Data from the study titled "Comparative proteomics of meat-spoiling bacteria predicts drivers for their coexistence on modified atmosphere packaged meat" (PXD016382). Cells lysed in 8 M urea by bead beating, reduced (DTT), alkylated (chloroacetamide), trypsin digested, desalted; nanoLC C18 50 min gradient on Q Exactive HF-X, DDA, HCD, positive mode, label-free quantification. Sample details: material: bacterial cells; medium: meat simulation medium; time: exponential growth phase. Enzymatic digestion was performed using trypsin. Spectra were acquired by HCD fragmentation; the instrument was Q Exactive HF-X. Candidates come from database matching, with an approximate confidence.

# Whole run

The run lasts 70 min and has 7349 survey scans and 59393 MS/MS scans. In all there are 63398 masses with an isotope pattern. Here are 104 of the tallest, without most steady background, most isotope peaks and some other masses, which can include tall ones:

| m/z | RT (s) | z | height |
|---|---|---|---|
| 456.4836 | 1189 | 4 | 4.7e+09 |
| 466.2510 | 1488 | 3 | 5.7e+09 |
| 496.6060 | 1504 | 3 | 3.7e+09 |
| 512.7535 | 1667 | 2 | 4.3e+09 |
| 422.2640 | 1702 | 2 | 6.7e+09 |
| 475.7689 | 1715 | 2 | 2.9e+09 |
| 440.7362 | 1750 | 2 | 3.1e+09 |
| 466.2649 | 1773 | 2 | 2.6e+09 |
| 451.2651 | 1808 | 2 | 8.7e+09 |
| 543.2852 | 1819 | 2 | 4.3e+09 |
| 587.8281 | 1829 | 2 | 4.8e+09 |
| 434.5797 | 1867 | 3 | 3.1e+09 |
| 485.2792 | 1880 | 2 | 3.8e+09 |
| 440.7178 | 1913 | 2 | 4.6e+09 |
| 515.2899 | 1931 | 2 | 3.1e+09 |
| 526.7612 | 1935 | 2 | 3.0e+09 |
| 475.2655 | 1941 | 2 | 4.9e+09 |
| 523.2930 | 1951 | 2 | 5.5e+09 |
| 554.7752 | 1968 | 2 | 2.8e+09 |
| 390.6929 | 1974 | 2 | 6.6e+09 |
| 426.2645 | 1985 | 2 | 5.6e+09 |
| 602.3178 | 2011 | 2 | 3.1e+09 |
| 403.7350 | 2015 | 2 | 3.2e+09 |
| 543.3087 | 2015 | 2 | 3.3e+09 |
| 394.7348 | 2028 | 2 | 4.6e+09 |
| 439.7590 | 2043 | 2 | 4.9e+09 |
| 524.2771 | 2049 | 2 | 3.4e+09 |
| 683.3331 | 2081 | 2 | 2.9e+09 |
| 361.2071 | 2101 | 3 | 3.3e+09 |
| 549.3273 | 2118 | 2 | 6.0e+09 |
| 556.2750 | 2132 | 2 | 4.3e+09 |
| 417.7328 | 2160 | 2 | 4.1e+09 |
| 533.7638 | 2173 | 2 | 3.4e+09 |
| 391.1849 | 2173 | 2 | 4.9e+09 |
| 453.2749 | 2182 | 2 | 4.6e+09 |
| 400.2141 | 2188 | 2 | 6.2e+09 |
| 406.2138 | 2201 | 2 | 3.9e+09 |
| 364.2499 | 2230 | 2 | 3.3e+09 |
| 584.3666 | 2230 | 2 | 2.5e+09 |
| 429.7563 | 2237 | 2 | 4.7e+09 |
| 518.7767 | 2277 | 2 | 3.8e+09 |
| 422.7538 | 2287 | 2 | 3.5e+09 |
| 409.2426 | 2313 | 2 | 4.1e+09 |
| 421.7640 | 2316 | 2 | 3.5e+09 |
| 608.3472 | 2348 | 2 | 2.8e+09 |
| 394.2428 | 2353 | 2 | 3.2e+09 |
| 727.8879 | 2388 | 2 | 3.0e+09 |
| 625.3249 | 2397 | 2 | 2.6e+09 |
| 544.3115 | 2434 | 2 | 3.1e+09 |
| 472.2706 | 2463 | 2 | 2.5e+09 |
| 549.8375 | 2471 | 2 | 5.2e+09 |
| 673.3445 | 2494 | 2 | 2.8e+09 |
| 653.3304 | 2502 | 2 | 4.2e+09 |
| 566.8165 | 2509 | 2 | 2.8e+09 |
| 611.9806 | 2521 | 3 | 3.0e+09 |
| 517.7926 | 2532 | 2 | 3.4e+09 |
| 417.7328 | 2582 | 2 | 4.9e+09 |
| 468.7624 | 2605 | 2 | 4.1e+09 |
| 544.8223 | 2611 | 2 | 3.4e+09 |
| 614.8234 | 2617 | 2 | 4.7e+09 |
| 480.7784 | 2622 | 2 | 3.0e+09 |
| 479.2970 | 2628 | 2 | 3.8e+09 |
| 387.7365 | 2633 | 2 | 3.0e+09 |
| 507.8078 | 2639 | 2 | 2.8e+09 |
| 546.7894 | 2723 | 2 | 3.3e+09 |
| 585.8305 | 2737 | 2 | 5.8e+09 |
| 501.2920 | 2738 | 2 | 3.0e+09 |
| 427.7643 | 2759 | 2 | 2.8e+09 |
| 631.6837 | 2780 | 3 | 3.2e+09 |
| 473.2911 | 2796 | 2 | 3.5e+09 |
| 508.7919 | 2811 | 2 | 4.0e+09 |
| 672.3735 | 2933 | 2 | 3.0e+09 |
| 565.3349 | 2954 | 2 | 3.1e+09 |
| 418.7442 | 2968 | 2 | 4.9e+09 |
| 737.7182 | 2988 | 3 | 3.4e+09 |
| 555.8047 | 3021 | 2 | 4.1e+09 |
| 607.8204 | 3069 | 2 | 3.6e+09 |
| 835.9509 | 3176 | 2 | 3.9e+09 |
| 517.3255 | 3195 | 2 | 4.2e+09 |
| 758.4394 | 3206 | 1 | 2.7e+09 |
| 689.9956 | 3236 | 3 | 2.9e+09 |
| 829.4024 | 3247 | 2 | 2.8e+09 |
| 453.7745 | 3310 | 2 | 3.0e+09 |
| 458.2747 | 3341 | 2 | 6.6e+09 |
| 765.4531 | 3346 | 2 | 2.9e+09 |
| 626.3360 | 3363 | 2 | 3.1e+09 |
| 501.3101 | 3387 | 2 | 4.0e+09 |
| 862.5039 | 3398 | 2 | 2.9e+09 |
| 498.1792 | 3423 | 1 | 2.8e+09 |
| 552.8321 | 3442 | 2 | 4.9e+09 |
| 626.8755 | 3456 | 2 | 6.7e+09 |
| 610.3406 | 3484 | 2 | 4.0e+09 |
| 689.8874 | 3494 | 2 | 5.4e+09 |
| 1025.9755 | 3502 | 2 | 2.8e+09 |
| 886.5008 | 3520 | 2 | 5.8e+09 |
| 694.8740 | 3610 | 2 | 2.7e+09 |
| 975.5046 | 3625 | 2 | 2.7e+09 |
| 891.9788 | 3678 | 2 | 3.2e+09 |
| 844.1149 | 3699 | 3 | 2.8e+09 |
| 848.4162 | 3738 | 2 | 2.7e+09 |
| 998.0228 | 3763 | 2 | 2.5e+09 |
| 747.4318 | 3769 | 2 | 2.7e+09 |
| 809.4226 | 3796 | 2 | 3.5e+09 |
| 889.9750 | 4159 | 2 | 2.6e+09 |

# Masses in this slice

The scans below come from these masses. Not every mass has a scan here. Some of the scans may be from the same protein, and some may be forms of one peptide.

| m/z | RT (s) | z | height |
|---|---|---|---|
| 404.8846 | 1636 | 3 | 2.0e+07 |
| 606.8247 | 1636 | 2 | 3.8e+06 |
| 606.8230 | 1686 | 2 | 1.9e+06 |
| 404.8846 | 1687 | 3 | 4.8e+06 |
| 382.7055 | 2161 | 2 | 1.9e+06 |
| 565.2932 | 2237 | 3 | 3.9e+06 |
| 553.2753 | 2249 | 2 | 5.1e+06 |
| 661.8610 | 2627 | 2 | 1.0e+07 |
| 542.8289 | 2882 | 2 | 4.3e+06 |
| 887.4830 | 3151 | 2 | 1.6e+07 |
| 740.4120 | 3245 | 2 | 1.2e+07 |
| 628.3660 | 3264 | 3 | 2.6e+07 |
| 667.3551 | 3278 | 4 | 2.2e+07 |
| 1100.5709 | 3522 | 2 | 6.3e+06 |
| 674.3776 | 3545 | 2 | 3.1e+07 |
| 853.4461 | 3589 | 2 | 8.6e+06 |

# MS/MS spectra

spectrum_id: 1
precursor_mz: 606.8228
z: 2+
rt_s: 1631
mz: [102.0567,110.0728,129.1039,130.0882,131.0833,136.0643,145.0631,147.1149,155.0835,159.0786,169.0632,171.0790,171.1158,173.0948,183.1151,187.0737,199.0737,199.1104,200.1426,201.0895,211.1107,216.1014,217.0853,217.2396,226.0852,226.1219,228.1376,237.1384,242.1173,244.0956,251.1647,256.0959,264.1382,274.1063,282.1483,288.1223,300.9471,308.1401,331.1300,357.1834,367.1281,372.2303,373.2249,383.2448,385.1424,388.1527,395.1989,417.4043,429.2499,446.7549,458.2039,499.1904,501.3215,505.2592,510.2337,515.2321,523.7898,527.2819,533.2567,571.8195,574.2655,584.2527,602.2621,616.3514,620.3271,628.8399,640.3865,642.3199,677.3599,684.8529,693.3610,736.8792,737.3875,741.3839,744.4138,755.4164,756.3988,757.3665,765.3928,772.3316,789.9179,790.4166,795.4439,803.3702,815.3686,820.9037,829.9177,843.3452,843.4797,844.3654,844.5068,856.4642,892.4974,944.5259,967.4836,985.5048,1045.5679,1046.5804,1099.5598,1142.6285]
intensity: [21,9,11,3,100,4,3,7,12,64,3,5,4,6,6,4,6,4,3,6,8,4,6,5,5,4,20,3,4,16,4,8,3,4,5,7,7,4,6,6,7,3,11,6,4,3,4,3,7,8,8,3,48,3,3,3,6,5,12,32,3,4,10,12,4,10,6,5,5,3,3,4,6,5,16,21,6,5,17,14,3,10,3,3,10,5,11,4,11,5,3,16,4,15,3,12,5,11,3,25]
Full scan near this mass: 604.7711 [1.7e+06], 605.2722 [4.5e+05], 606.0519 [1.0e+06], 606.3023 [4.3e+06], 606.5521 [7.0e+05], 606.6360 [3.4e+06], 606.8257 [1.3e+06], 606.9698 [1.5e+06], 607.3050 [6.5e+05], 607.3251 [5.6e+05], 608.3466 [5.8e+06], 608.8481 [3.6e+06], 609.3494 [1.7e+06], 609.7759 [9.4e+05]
Peak labels: 755.4164 = y7 | 102.0567 = immonium E | 228.1376 = b2 | 856.4642 = y8 | 985.5048 = y9 | 129.1039 = y1-H2O | 110.0728 = immonium H | 211.1107 = b2-NH3 | 147.1149 = y1 | 383.2448 = y3 | 640.3865 = y6 | 357.1834 = b3 | 1099.5598 = y10 | 130.0882 = y1-NH3 | 200.1426 = a2
Possible sequences: {"LNETN[+0.9840]GTVHVK": 0.90}
Protein: Dihydroorotase (pyrC, A0A9Q3XU63)

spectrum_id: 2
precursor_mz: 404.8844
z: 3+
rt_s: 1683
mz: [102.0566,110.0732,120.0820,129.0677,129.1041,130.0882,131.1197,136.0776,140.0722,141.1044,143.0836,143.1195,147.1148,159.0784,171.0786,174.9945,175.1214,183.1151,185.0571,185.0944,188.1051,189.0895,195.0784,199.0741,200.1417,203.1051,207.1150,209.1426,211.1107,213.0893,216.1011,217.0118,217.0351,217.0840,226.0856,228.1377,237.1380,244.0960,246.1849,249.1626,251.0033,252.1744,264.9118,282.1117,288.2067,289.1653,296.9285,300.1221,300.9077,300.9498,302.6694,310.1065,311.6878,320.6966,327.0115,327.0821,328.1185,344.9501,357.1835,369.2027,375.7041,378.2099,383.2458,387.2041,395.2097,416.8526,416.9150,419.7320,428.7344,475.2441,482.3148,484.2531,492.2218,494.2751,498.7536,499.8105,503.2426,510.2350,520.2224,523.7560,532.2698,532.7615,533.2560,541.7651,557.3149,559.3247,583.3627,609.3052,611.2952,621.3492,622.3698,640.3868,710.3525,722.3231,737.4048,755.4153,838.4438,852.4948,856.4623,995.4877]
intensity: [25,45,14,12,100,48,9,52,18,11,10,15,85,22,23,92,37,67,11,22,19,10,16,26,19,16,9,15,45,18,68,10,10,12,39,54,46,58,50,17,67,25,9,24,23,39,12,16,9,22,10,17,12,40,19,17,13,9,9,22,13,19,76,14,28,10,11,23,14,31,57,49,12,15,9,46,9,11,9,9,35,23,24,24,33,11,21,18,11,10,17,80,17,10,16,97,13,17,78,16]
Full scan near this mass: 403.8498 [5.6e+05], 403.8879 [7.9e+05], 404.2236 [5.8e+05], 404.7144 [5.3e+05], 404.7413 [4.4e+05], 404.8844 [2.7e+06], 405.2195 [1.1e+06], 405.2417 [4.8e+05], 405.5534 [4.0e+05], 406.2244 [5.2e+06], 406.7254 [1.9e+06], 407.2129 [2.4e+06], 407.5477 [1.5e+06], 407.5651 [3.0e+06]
Same neutral mass as scan 1, at another charge. Shared peaks include that scan's b2, b3, y1, y3, y6, y7 and y8.
Peak labels: 129.1041 = y1-H2O | 755.4153 = y7 | 147.1148 = y1 | 640.3868 = y6 | 856.4623 = y8 | 383.2458 = y3 | 482.3148 = y4 | 228.1377 = b2 | 246.1849 = y2 | 484.2531 = y9-H2O²⁺ | 130.0882 = y1-NH3 | 110.0732 = immonium H | 211.1107 = b2-NH3 | 320.6966 = y6²⁺ | 395.2097 = internal GTVH | 102.0566 = immonium E | 541.7651 = y10-NH3²⁺ | 419.7320 = y8-H2O²⁺ | 369.2027 = y7-H2O²⁺ | 583.3627 = y5 | 200.1417 = a2 | 378.2099 = y7²⁺ | 622.3698 = y6-H2O | 737.4048 = y7-H2O | 428.7344 = y8²⁺ | 311.6878 = y6-H2O²⁺ | 357.1835 = b3
Possible sequences: {"LNETN[+0.9840]GTVHVK": 0.99}
Protein: Dihydroorotase (pyrC, A0A9Q3XU63)

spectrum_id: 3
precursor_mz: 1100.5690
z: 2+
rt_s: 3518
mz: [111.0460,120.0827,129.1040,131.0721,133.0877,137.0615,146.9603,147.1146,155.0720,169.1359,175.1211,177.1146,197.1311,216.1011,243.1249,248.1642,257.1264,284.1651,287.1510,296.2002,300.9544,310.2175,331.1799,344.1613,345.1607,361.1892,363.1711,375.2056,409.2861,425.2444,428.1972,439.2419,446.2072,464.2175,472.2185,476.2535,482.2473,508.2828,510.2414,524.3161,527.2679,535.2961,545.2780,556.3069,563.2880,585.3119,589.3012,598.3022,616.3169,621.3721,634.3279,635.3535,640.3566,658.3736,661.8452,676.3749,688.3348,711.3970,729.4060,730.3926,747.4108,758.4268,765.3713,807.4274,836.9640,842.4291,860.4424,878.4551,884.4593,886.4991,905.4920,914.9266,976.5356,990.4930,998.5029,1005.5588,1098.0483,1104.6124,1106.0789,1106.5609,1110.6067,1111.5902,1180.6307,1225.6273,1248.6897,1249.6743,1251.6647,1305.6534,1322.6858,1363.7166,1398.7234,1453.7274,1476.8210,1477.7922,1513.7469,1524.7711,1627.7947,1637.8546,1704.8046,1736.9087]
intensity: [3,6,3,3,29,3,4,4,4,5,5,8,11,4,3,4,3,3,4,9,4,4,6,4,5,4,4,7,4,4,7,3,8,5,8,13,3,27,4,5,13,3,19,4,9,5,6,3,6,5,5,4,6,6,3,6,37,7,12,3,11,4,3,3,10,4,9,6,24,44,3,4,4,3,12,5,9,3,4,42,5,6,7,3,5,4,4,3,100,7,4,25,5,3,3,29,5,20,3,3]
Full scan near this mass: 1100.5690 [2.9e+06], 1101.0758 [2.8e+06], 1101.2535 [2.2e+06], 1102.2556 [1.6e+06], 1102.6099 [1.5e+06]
Peak labels: 1322.6858 = y12 | 688.3348 = y6 | 1524.7711 = y14 | 1453.7274 = y13 | 884.4593 = y8 | 1637.8546 = y15 | 545.2780 = b6-H2O | 476.2535 = y4 | 998.5029 = y9 | 729.4060 = b8-H2O | 747.4108 = b8 | 197.1311 = internal PV | 860.4424 = b9-H2O | 563.2880 = b6 | 446.2072 = b5-H2O | 375.2056 = y3 | 878.4551 = b9 | 120.0827 = immonium F | 1111.5902 = y10 | 676.3749 = b7 | 345.1607 = b4-H2O | 175.1211 = y1 | 169.1359 = internal PV-CO | 464.2175 = b5 | 363.1711 = b4 | 1305.6534 = y12-NH3 | 535.2961 = a6 | 1736.9087 = y16 | 661.8452 = y12²⁺ | 1225.6273 = y11
Possible sequences: {"GGFTTVIAMPNLNPVPDTAER": 0.99}
Protein: Dihydroorotase (pyrC, A0A9Q3XU63)

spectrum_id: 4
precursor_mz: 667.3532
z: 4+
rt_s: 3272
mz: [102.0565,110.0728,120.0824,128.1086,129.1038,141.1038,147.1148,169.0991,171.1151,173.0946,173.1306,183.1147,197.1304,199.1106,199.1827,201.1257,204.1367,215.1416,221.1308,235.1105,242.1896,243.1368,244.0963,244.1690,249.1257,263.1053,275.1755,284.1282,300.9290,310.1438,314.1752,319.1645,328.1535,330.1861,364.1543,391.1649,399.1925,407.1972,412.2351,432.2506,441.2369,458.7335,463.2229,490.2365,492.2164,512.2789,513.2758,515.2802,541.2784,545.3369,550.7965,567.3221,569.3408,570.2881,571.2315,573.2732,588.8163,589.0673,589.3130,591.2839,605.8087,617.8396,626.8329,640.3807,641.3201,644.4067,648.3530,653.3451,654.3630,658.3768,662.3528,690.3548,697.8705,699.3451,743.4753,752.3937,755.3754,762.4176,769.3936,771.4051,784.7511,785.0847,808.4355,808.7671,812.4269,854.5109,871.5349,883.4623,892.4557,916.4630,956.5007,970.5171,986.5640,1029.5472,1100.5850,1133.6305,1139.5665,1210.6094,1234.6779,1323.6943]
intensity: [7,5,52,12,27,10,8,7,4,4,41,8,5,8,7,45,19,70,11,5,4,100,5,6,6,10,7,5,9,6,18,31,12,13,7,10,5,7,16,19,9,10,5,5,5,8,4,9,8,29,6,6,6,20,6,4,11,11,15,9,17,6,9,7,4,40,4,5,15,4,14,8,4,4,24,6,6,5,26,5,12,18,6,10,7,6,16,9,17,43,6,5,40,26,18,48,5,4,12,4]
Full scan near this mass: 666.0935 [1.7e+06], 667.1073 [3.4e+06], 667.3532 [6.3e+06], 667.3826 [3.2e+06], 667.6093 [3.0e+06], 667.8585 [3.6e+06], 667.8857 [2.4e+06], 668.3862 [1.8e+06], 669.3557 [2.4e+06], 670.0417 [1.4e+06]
Peak labels: 243.1368 = b2 | 215.1416 = a2 | 120.0824 = immonium F | 916.4630 = y7 | 129.1038 = y1-H2O | 1029.5472 = y8 | 769.3936 = y6 | 785.0847 = y21³⁺ 13C | 314.1752 = b3 | 1100.5850 = y9 | 892.4557 = y16²⁺ | 412.2351 = y3 | 589.3130 = y21⁴⁺ 13C2 | 654.3630 = y5 | 328.1535 = internal PTE | 784.7511 = y21³⁺ | 588.8163 = y21⁴⁺ | 589.0673 = y21⁴⁺ 13C | 808.7671 = y22³⁺ 13C | 458.7335 = y7²⁺ | 441.2369 = internal PTEI | 515.2802 = y8²⁺ | 541.2784 = y4 | 512.2789 = b5 | 147.1148 = y1 | 275.1755 = y2 | 102.0565 = immonium E | 550.7965 = y9²⁺ | 310.1438 = internal PTE-H2O | 752.3937 = y20³⁺ | 956.5007 = y17²⁺ | 808.4355 = y22³⁺ | 284.1282 = internal PGE | 399.1925 = internal EAPT | 110.0728 = immonium H | 641.3201 = b6
Possible sequences: {"LEAPTEIKPGETADLALFDLEHQK as its M+1 isotope": 0.90}
Protein: Dihydroorotase (pyrC, A0A9Q3XU63)

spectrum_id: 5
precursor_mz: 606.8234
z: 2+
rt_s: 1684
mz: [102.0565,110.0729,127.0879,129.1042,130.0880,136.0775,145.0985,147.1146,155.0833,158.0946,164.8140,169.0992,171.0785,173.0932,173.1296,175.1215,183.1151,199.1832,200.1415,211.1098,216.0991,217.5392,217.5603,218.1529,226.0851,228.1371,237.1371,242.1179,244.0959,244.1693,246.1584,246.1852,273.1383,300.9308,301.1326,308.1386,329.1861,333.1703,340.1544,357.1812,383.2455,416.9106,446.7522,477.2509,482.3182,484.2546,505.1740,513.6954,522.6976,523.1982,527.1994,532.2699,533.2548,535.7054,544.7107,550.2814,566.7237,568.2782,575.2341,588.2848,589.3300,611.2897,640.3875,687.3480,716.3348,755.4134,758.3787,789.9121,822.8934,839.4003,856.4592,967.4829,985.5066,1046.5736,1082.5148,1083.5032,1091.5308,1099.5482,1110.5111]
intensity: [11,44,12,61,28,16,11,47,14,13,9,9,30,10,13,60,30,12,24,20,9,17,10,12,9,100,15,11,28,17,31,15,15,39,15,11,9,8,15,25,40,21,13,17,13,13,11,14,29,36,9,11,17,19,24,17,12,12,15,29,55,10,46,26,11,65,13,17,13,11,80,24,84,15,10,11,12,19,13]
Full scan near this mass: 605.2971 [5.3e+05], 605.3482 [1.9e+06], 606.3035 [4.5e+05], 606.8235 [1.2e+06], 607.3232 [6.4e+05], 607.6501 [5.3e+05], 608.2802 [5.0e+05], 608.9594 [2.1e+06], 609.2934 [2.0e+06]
The same neutral mass as scan 2, in a different charge state and at about the same time. Shared peaks include scan 2's b3, y1, y2, y3, y4, y6, y7 and y8.
Peak labels: 228.1371 = b2 | 985.5066 = y9 | 856.4592 = y8 | 755.4134 = y7 | 129.1042 = y1-H2O | 147.1146 = y1 | 640.3875 = y6 | 110.0729 = immonium H | 383.2455 = y3 | 130.0880 = y1-NH3 | 244.0959 = internal NE | 357.1812 = b3 | 200.1415 = a2 | 211.1098 = b2-NH3 | 1099.5482 = y10 | 550.2814 = y10²⁺ | 340.1544 = b3-NH3 | 246.1852 = y2 | 237.1371 = internal VH | 484.2546 = y9-H2O²⁺ | 482.3182 = y4 | 102.0565 = immonium E | 1082.5148 = y10-NH3 | 216.0991 = internal NE-CO | 226.0851 = internal NE-H2O | 329.1861 = a3
Possible sequences: {"LNETN[+0.9840]GTVHVK": 0.99}
Protein: Dihydroorotase (pyrC, A0A9Q3XU63)

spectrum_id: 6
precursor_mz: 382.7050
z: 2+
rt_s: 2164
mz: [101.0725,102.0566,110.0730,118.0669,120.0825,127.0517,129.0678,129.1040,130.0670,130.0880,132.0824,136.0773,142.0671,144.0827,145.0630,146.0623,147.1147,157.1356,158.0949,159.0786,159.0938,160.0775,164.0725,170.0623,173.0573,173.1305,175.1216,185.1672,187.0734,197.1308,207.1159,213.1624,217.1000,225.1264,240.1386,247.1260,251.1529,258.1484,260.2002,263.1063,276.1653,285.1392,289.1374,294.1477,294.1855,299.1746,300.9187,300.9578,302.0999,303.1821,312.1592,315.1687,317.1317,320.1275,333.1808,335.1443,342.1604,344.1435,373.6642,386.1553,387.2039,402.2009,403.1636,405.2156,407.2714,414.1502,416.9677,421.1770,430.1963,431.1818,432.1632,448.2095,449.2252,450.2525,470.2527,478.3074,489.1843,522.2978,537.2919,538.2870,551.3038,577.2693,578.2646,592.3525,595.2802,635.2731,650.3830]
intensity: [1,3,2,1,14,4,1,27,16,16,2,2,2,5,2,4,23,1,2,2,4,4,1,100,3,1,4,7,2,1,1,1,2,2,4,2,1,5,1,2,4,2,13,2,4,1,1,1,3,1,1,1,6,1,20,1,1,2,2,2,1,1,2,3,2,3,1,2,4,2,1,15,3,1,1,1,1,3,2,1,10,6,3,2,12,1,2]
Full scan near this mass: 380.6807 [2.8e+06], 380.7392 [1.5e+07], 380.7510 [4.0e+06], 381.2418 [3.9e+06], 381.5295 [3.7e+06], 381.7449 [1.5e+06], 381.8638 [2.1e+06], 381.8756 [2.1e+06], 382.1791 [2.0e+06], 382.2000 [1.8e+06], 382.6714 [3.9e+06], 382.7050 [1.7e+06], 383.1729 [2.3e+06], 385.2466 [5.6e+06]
Peak labels: 129.1040 = y1-H2O | 147.1147 = y1 | 130.0880 = y1-NH3 | 120.0825 = immonium F | 294.1855 = y2 | 173.0573 = b2 | 407.2714 = y3 | 592.3525 = y5 | 145.0630 = a2 | 478.3074 = y4
Possible sequences: {"GDNALFK": 0.98}
Protein: Dihydroorotase (pyrC, A0A9Q3XU63)

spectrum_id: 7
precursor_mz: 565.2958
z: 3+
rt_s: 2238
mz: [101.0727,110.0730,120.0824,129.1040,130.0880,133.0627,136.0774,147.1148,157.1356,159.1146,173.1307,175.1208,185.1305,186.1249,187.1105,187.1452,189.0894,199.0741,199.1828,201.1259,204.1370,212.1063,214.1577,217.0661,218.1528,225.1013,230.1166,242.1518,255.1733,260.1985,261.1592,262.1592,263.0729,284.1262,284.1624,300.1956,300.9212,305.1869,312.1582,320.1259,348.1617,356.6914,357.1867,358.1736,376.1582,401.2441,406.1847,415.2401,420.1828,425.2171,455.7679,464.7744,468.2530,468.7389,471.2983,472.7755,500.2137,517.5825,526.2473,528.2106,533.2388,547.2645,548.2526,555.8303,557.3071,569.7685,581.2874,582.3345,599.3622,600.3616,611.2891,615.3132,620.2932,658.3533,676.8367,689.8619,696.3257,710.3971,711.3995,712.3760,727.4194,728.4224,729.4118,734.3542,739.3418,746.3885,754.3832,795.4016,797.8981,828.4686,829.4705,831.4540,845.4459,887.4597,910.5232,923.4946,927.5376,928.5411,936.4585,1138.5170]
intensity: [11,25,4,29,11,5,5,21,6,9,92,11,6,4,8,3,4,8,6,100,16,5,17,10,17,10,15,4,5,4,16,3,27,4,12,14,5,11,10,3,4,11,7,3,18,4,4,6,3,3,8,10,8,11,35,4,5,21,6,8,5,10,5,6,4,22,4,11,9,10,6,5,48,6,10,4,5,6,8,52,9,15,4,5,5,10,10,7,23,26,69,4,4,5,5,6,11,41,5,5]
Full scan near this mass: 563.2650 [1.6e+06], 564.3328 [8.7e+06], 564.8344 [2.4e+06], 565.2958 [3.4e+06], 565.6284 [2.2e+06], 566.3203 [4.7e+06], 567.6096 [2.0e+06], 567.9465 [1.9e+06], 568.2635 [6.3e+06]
Peak labels: 201.1259 = y2-NH3 | 129.1040 = y1-H2O | 797.8981 = y14²⁺ | 147.1148 = y1 | 218.1528 = y2 | 130.0880 = y1-NH3 | 754.3832 = y13²⁺ | 159.1146 = a2 | 187.1105 = b2 | 795.4016 = y7 | 923.4946 = y8 | 696.3257 = y6 | 689.8619 = y12²⁺ | 120.0824 = immonium F
Possible sequences: {"VSENNNLKVDTFDAK": 0.90}
Protein: Dihydroorotase (pyrC, A0A9Q3XU63)

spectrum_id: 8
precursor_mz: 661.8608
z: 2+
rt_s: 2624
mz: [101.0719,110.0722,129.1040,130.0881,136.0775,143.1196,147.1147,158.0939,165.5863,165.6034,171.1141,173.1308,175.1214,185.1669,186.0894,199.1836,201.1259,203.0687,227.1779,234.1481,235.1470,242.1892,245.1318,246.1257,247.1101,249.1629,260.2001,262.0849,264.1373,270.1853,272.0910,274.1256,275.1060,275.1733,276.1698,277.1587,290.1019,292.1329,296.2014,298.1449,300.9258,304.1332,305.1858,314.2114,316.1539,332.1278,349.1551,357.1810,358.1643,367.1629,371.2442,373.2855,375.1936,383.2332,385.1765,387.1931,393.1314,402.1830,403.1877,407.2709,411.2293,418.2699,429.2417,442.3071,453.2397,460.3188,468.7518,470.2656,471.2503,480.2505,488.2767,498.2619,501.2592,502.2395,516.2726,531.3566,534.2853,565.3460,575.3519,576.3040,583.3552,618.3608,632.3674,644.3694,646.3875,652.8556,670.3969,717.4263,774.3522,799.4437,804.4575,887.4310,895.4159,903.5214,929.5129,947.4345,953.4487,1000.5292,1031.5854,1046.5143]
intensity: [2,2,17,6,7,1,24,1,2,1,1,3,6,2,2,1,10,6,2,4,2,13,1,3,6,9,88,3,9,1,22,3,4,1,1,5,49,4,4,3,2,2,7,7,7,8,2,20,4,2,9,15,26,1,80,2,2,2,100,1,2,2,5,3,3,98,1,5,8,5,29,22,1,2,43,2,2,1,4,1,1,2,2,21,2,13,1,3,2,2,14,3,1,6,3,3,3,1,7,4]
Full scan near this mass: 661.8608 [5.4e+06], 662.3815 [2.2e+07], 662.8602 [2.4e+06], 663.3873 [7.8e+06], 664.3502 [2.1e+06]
Peak labels: 147.1147 = y1 | 129.1040 = y1-H2O | 804.4575 = y8 | 652.8556 = precursor-H2O²⁺ | 264.1373 = a2 | 332.1278 = b3-NH3 | 305.1858 = y3 | 1031.5854 = y11 | 136.0775 = immonium Y | 903.5214 = y9 | 130.0881 = y1-NH3 | 234.1481 = y2 | 292.1329 = b2 | 275.1060 = b2-NH3 | 717.4263 = y7 | 887.4310 = b9-H2O | 274.1256 = b2-H2O | 418.2699 = y4 | 402.1830 = b4-H2O | 101.0719 = a1 | 646.3875 = y6 | 349.1551 = b3 | 531.3566 = y5 | 774.3522 = b8-H2O | 502.2395 = b5-NH3 | 1000.5292 = b10-H2O
Possible sequences: {"QYGAVSADLIASK": 0.90}
Protein: Dihydroorotase (pyrC, A0A9Q3XU63)

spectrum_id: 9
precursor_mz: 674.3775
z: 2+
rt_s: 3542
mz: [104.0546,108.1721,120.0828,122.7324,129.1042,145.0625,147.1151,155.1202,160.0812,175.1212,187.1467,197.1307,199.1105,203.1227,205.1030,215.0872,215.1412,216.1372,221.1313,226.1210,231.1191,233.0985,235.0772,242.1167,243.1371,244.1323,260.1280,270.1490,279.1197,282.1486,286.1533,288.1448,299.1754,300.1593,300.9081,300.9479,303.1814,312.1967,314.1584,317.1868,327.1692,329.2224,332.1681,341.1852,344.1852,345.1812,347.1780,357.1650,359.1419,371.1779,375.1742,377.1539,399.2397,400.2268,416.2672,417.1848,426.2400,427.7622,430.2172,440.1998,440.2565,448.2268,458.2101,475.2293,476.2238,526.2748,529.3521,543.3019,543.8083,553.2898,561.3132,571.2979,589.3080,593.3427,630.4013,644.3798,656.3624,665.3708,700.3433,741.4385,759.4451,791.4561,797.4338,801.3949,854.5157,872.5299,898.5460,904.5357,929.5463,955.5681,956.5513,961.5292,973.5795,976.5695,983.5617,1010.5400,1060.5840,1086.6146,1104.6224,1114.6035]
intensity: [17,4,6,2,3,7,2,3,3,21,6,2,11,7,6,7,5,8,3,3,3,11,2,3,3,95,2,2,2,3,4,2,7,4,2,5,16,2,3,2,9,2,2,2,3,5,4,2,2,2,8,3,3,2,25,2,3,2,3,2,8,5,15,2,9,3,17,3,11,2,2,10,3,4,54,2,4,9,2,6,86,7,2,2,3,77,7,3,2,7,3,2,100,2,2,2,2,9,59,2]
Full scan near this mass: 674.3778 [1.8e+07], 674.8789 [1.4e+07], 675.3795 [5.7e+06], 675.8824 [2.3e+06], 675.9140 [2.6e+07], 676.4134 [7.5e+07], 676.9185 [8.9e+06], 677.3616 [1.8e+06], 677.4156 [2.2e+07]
Peak labels: 973.5795 = y8 | 244.1323 = b3 | 759.4451 = y6 | 872.5299 = y7 | 1104.6224 = y9 | 630.4013 = y5 | 416.2672 = y3 | 175.1212 = y1 | 104.0546 = immonium M | 529.3521 = y4 | 303.1814 = y2 | 458.2101 = b5-H2O | 543.8083 = y9-H2O²⁺ | 233.0985 = internal MT | 571.2979 = b6-H2O | 665.3708 = precursor-H2O²⁺ | 476.2238 = b5 | 1086.6146 = y9-H2O | 216.1372 = a3 | 375.1742 = b4 | 215.0872 = internal MT-H2O | 145.0625 = b2 | 203.1227 = internal VM-CO | 955.5681 = y8-H2O | 741.4385 = y6-H2O | 205.1030 = internal MT-CO | 187.1467 = internal TL-CO | 215.1412 = internal TL | 448.2268 = a5 | 347.1780 = a4 | 286.1533 = y2-NH3 | 593.3427 = y10-H2O²⁺ | 399.2397 = y3-NH3 | 956.5513 = y8-NH3 | 854.5157 = y7-H2O | 589.3080 = b6 | 231.1191 = internal VM | 226.1210 = b3-H2O | 314.1584 = internal VMT-H2O | 344.1852 = internal TLE | 243.1371 = internal LE | 332.1681 = internal VMT | 561.3132 = a6 | 801.3949 = b8-H2O | 700.3433 = b7-H2O | 357.1650 = b4-H2O | 427.7622 = y7-H2O²⁺ | 197.1307 = internal TL-H2O | 475.2293 = internal MTLE
Possible sequences: {"SGVMTLETLLQR": 0.99}
Protein: Dihydroorotase (pyrC, A0A9Q3XU63)

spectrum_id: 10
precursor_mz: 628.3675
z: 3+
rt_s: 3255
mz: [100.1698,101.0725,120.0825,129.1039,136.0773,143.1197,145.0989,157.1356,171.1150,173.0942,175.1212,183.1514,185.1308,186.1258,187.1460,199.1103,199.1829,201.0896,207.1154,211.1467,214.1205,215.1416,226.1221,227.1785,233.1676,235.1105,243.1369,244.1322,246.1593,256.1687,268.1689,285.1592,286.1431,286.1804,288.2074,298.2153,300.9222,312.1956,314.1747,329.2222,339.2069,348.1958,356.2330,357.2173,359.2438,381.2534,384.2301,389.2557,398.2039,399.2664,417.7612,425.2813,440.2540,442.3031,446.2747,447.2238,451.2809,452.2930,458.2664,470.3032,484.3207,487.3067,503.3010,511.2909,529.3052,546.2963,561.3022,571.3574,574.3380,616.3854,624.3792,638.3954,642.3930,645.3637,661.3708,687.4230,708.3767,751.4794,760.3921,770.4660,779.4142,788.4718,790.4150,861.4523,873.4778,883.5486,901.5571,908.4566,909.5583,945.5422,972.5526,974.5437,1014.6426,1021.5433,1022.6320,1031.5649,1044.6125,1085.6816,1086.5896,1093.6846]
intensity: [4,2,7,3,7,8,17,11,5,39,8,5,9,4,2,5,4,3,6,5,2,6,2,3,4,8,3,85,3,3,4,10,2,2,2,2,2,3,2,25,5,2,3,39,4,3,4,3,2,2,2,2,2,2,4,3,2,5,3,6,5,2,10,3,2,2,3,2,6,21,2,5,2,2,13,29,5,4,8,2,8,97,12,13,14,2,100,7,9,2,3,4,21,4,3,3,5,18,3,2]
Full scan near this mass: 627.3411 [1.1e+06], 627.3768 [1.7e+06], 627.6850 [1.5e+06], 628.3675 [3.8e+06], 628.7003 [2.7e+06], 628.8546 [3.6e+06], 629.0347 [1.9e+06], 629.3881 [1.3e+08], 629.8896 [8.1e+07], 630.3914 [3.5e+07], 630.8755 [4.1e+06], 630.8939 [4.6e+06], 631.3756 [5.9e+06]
Peak labels: 661.3708 = y6 | 861.4523 = y8 | 790.4150 = y7 | 909.5583 = b9 | 175.1212 = y1 | 574.3380 = y5 | 484.3207 = b4 | 638.3954 = b6 | 446.2747 = b9-H2O²⁺ | 974.5437 = y9 | 359.2438 = y3 | 751.4794 = b7 | 246.1593 = y2 | 1022.6320 = b10 | 1031.5649 = y10 | 101.0725 = immonium Q | 487.3067 = y4 | 417.7612 = b8-H2O²⁺ | 1093.6846 = b11
Possible sequences: {"KLEIPGITGLAESSQLAR": 0.90}
Protein: Dihydroorotase (pyrC, A0A9Q3XU63)
Likely interfering peptide: GINVLDVVNADK, charge 2, m/z 628.85; its peaks: 171.1150 = b2 | 285.1592 = b3 | 384.2301 = b4 | 447.2238 = y4 | 546.2963 = y5 | 645.3637 = y6 | 760.3921 = y7 | 873.4778 = y8 | 972.5526 = y9 | 1086.5896 = y10

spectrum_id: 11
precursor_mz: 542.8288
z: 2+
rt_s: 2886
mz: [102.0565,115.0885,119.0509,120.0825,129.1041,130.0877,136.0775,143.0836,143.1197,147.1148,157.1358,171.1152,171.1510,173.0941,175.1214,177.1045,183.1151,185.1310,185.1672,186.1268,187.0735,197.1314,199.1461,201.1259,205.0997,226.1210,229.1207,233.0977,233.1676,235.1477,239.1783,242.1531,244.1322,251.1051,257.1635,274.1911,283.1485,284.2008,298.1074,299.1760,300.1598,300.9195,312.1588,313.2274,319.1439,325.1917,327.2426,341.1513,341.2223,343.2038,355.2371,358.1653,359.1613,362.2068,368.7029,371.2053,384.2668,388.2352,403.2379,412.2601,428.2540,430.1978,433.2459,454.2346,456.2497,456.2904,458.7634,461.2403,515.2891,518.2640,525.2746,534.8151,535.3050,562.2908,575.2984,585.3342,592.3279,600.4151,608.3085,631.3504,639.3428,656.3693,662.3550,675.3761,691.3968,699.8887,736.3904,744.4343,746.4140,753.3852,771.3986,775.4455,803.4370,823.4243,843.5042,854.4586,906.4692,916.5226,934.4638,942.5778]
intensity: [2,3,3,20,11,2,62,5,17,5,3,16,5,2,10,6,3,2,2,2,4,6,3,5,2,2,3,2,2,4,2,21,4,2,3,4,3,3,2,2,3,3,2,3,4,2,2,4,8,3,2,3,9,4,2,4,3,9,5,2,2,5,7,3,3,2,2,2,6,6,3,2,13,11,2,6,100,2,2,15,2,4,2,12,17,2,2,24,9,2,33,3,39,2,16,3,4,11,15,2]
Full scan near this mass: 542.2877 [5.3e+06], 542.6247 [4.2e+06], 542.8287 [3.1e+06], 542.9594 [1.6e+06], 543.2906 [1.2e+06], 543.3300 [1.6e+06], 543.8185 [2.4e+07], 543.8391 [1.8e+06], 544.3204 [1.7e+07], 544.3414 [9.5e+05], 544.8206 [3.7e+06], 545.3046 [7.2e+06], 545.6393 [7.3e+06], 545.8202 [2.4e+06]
Peak labels: 744.4343 = y6 | 242.1531 = b3 | 843.5042 = y7 | 631.3504 = y5 | 175.1214 = y1 | 341.2223 = b4 | 518.2640 = y4 | 143.0836 = b2 | 403.2379 = y3 | 313.2274 = a4 | 115.0885 = a2 | 942.5778 = y8 | 102.0565 = immonium E
Possible sequences: {"AAVVIIDVER": 0.98}
Protein: Pyridoxamine 5'-phosphate oxidase family protein (C122C_1176, A0A9Q3SXR1)
Likely interfering peptide: KVDIEADYVGFNVR, charge 3, m/z 542.29; its peaks: 274.1911 = y2 | 343.2038 = b3 | 388.2352 = y3 | 456.2904 = b4 | 535.3050 = y4 | 585.3342 = b5 | 592.3279 = y5 | 656.3693 = b6 | 691.3968 = y6 | 771.3986 = b7 | 854.4586 = y7 | 934.4638 = b8

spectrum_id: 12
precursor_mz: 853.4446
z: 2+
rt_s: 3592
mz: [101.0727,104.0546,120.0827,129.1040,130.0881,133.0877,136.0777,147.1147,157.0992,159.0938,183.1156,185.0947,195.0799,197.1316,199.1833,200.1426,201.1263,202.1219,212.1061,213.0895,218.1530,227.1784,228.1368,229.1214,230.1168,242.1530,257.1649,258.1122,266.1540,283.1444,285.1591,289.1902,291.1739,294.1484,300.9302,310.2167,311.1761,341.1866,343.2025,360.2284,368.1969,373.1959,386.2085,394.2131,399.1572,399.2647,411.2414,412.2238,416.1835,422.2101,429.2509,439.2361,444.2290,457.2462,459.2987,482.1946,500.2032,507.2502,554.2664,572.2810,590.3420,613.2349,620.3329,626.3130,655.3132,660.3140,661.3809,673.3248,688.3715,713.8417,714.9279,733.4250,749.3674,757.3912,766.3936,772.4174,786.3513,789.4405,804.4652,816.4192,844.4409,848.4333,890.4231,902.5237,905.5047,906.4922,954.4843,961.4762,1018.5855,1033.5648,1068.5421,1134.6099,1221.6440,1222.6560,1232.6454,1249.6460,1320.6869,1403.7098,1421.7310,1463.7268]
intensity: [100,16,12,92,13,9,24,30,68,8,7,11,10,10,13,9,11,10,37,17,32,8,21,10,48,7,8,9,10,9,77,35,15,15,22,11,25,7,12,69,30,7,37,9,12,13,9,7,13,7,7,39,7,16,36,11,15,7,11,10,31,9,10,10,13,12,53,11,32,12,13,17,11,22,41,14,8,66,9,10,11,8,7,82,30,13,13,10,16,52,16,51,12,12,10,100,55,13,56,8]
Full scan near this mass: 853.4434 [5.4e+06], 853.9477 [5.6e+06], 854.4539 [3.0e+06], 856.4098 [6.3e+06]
Peak labels: 1249.6460 = y12 | 101.0727 = immonium Q | 129.1040 = a2 | 902.5237 = y9 | 285.1591 = b3 | 360.2284 = y4 | 157.0992 = b2 | 789.4405 = y8 | 1421.7310 = y14 | 1320.6869 = y13 | 661.3809 = y7 | 1033.5648 = y10 | 1134.6099 = y11 | 230.1168 = internal QT | 766.3936 = y15-H2O²⁺ | 439.2361 = b5-H2O | 386.2085 = b4 | 212.1061 = internal QT-H2O | 459.2987 = y5 | 289.1902 = y3 | 218.1530 = y2 | 590.3420 = y6 | 147.1147 = y1 | 368.1969 = b4-H2O | 228.1368 = internal VQ | 104.0546 = immonium M | 457.2462 = b5 | 772.4174 = y8-NH3 | 130.0881 = y1-NH3 | 1403.7098 = y14-H2O | 416.1835 = internal QTAD | 655.3132 = b7-H2O | 343.2025 = y4-NH3 | 844.4409 = precursor-H2O²⁺ | 554.2664 = b6-H2O | 673.3248 = b7 | 201.1263 = y2-NH3 | 816.4192 = y16-NH3²⁺ | 572.2810 = b6 | 202.1219 = internal QT-CO | 200.1426 = y2-H2O | 257.1649 = a3 | 786.3513 = b8-H2O | 373.1959 = internal MLQ | 242.1530 = internal LQ | 429.2509 = a5
Possible sequences: {"GVQTADTMLQAMVAAAK": 0.99}
Protein: Dihydroorotase (pyrC, A0A9Q3XU63)

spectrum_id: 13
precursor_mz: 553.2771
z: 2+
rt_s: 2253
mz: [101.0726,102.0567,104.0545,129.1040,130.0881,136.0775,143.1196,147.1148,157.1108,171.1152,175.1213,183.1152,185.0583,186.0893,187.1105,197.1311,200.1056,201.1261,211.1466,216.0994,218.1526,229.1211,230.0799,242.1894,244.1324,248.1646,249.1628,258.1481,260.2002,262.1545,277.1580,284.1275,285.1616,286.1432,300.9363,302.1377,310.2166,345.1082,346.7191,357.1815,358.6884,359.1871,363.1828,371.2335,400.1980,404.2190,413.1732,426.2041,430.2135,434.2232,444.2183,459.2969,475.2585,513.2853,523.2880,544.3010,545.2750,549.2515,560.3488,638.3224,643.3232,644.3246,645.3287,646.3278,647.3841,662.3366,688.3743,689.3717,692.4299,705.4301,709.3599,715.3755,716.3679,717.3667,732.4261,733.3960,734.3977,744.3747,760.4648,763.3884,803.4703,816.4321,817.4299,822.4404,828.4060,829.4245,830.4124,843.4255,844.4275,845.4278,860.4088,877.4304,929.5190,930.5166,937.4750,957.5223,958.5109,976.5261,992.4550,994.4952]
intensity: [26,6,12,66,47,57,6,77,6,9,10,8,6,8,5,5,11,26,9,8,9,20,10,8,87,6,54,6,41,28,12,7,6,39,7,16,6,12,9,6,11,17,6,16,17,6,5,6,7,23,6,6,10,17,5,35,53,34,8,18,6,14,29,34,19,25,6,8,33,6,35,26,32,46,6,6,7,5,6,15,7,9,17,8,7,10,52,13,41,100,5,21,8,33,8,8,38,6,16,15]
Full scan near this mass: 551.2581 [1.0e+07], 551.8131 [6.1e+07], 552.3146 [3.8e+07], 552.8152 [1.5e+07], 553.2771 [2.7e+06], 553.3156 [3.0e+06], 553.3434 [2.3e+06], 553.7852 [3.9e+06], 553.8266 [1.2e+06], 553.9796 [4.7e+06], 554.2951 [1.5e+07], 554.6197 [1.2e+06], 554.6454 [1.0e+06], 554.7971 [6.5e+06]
Peak labels: 549.2515 = y5 | 201.1261 = a2 | 662.3366 = y6 | 434.2232 = y4 | 877.4304 = y8 | 229.1211 = b2 | 992.4550 = y9 | 763.3884 = y7 | 644.3246 = y6-H2O | 104.0545 = immonium M | 175.1213 = y1 | 430.2135 = y8-H2O²⁺ | 363.1828 = y3 | 157.1108 = y1-H2O | 426.2041 = b4-H2O | 444.2183 = b4 | 860.4088 = y8-NH3
Possible sequences: {"LDNTLDAGMR": 0.90}
Protein: Pyridoxamine 5'-phosphate oxidase family protein (C122C_1176, A0A9Q3SXR1)
Likely interfering peptide: RQDLMAQLK, charge 2, m/z 551.81; its peaks: 147.1148 = y1 | 260.2002 = y2 | 400.1980 = b3 | 459.2969 = y4 | 513.2853 = b4 | 843.4255 = b7

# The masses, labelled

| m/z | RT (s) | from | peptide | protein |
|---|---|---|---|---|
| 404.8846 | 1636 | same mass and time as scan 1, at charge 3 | LNETN[+0.9840]GTVHVK | pyrC |
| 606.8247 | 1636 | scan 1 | LNETN[+0.9840]GTVHVK | pyrC |
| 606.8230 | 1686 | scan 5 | LNETN[+0.9840]GTVHVK | pyrC |
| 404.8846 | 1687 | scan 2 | LNETN[+0.9840]GTVHVK | pyrC |
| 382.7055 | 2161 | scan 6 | GDNALFK | pyrC |
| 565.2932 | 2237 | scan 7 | VSENNNLKVDTFDAK | pyrC |
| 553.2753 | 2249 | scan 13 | LDNTLDAGMR | Pyridoxamine 5'-phosphate oxidase family protein (A0A9Q3SXR1) |
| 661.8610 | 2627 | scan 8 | QYGAVSADLIASK | pyrC |
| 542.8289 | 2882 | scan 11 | AAVVIIDVER | Pyridoxamine 5'-phosphate oxidase family protein (A0A9Q3SXR1) |
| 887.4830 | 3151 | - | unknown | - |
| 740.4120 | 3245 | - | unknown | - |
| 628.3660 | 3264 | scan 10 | KLEIPGITGLAESSQLAR | pyrC |
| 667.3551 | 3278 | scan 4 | LEAPTEIKPGETADLALFDLEHQK as its M+1 isotope | pyrC |
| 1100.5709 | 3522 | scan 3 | GGFTTVIAMPNLNPVPDTAER | pyrC |
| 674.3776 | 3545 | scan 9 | SGVMTLETLLQR | pyrC |
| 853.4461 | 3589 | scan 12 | GVQTADTMLQAMVAAAK | pyrC |

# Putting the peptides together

- Scans 1, 2, 3, 4, 5, 6, 7, 8, 9, 10 and 12: 9 peptides of Dihydroorotase (pyrC, A0A9Q3XU63). These scans cover residues 30-44, 80-100, 107-130, 151-167, 195-212, 266-272, 338-349 and 360-383 of its 422 residues.
- Scans 11 and 13: 2 peptides of Pyridoxamine 5'-phosphate oxidase family protein (C122C_1176, A0A9Q3SXR1). These scans cover residues 108-117 and 121-130 of its 132 residues.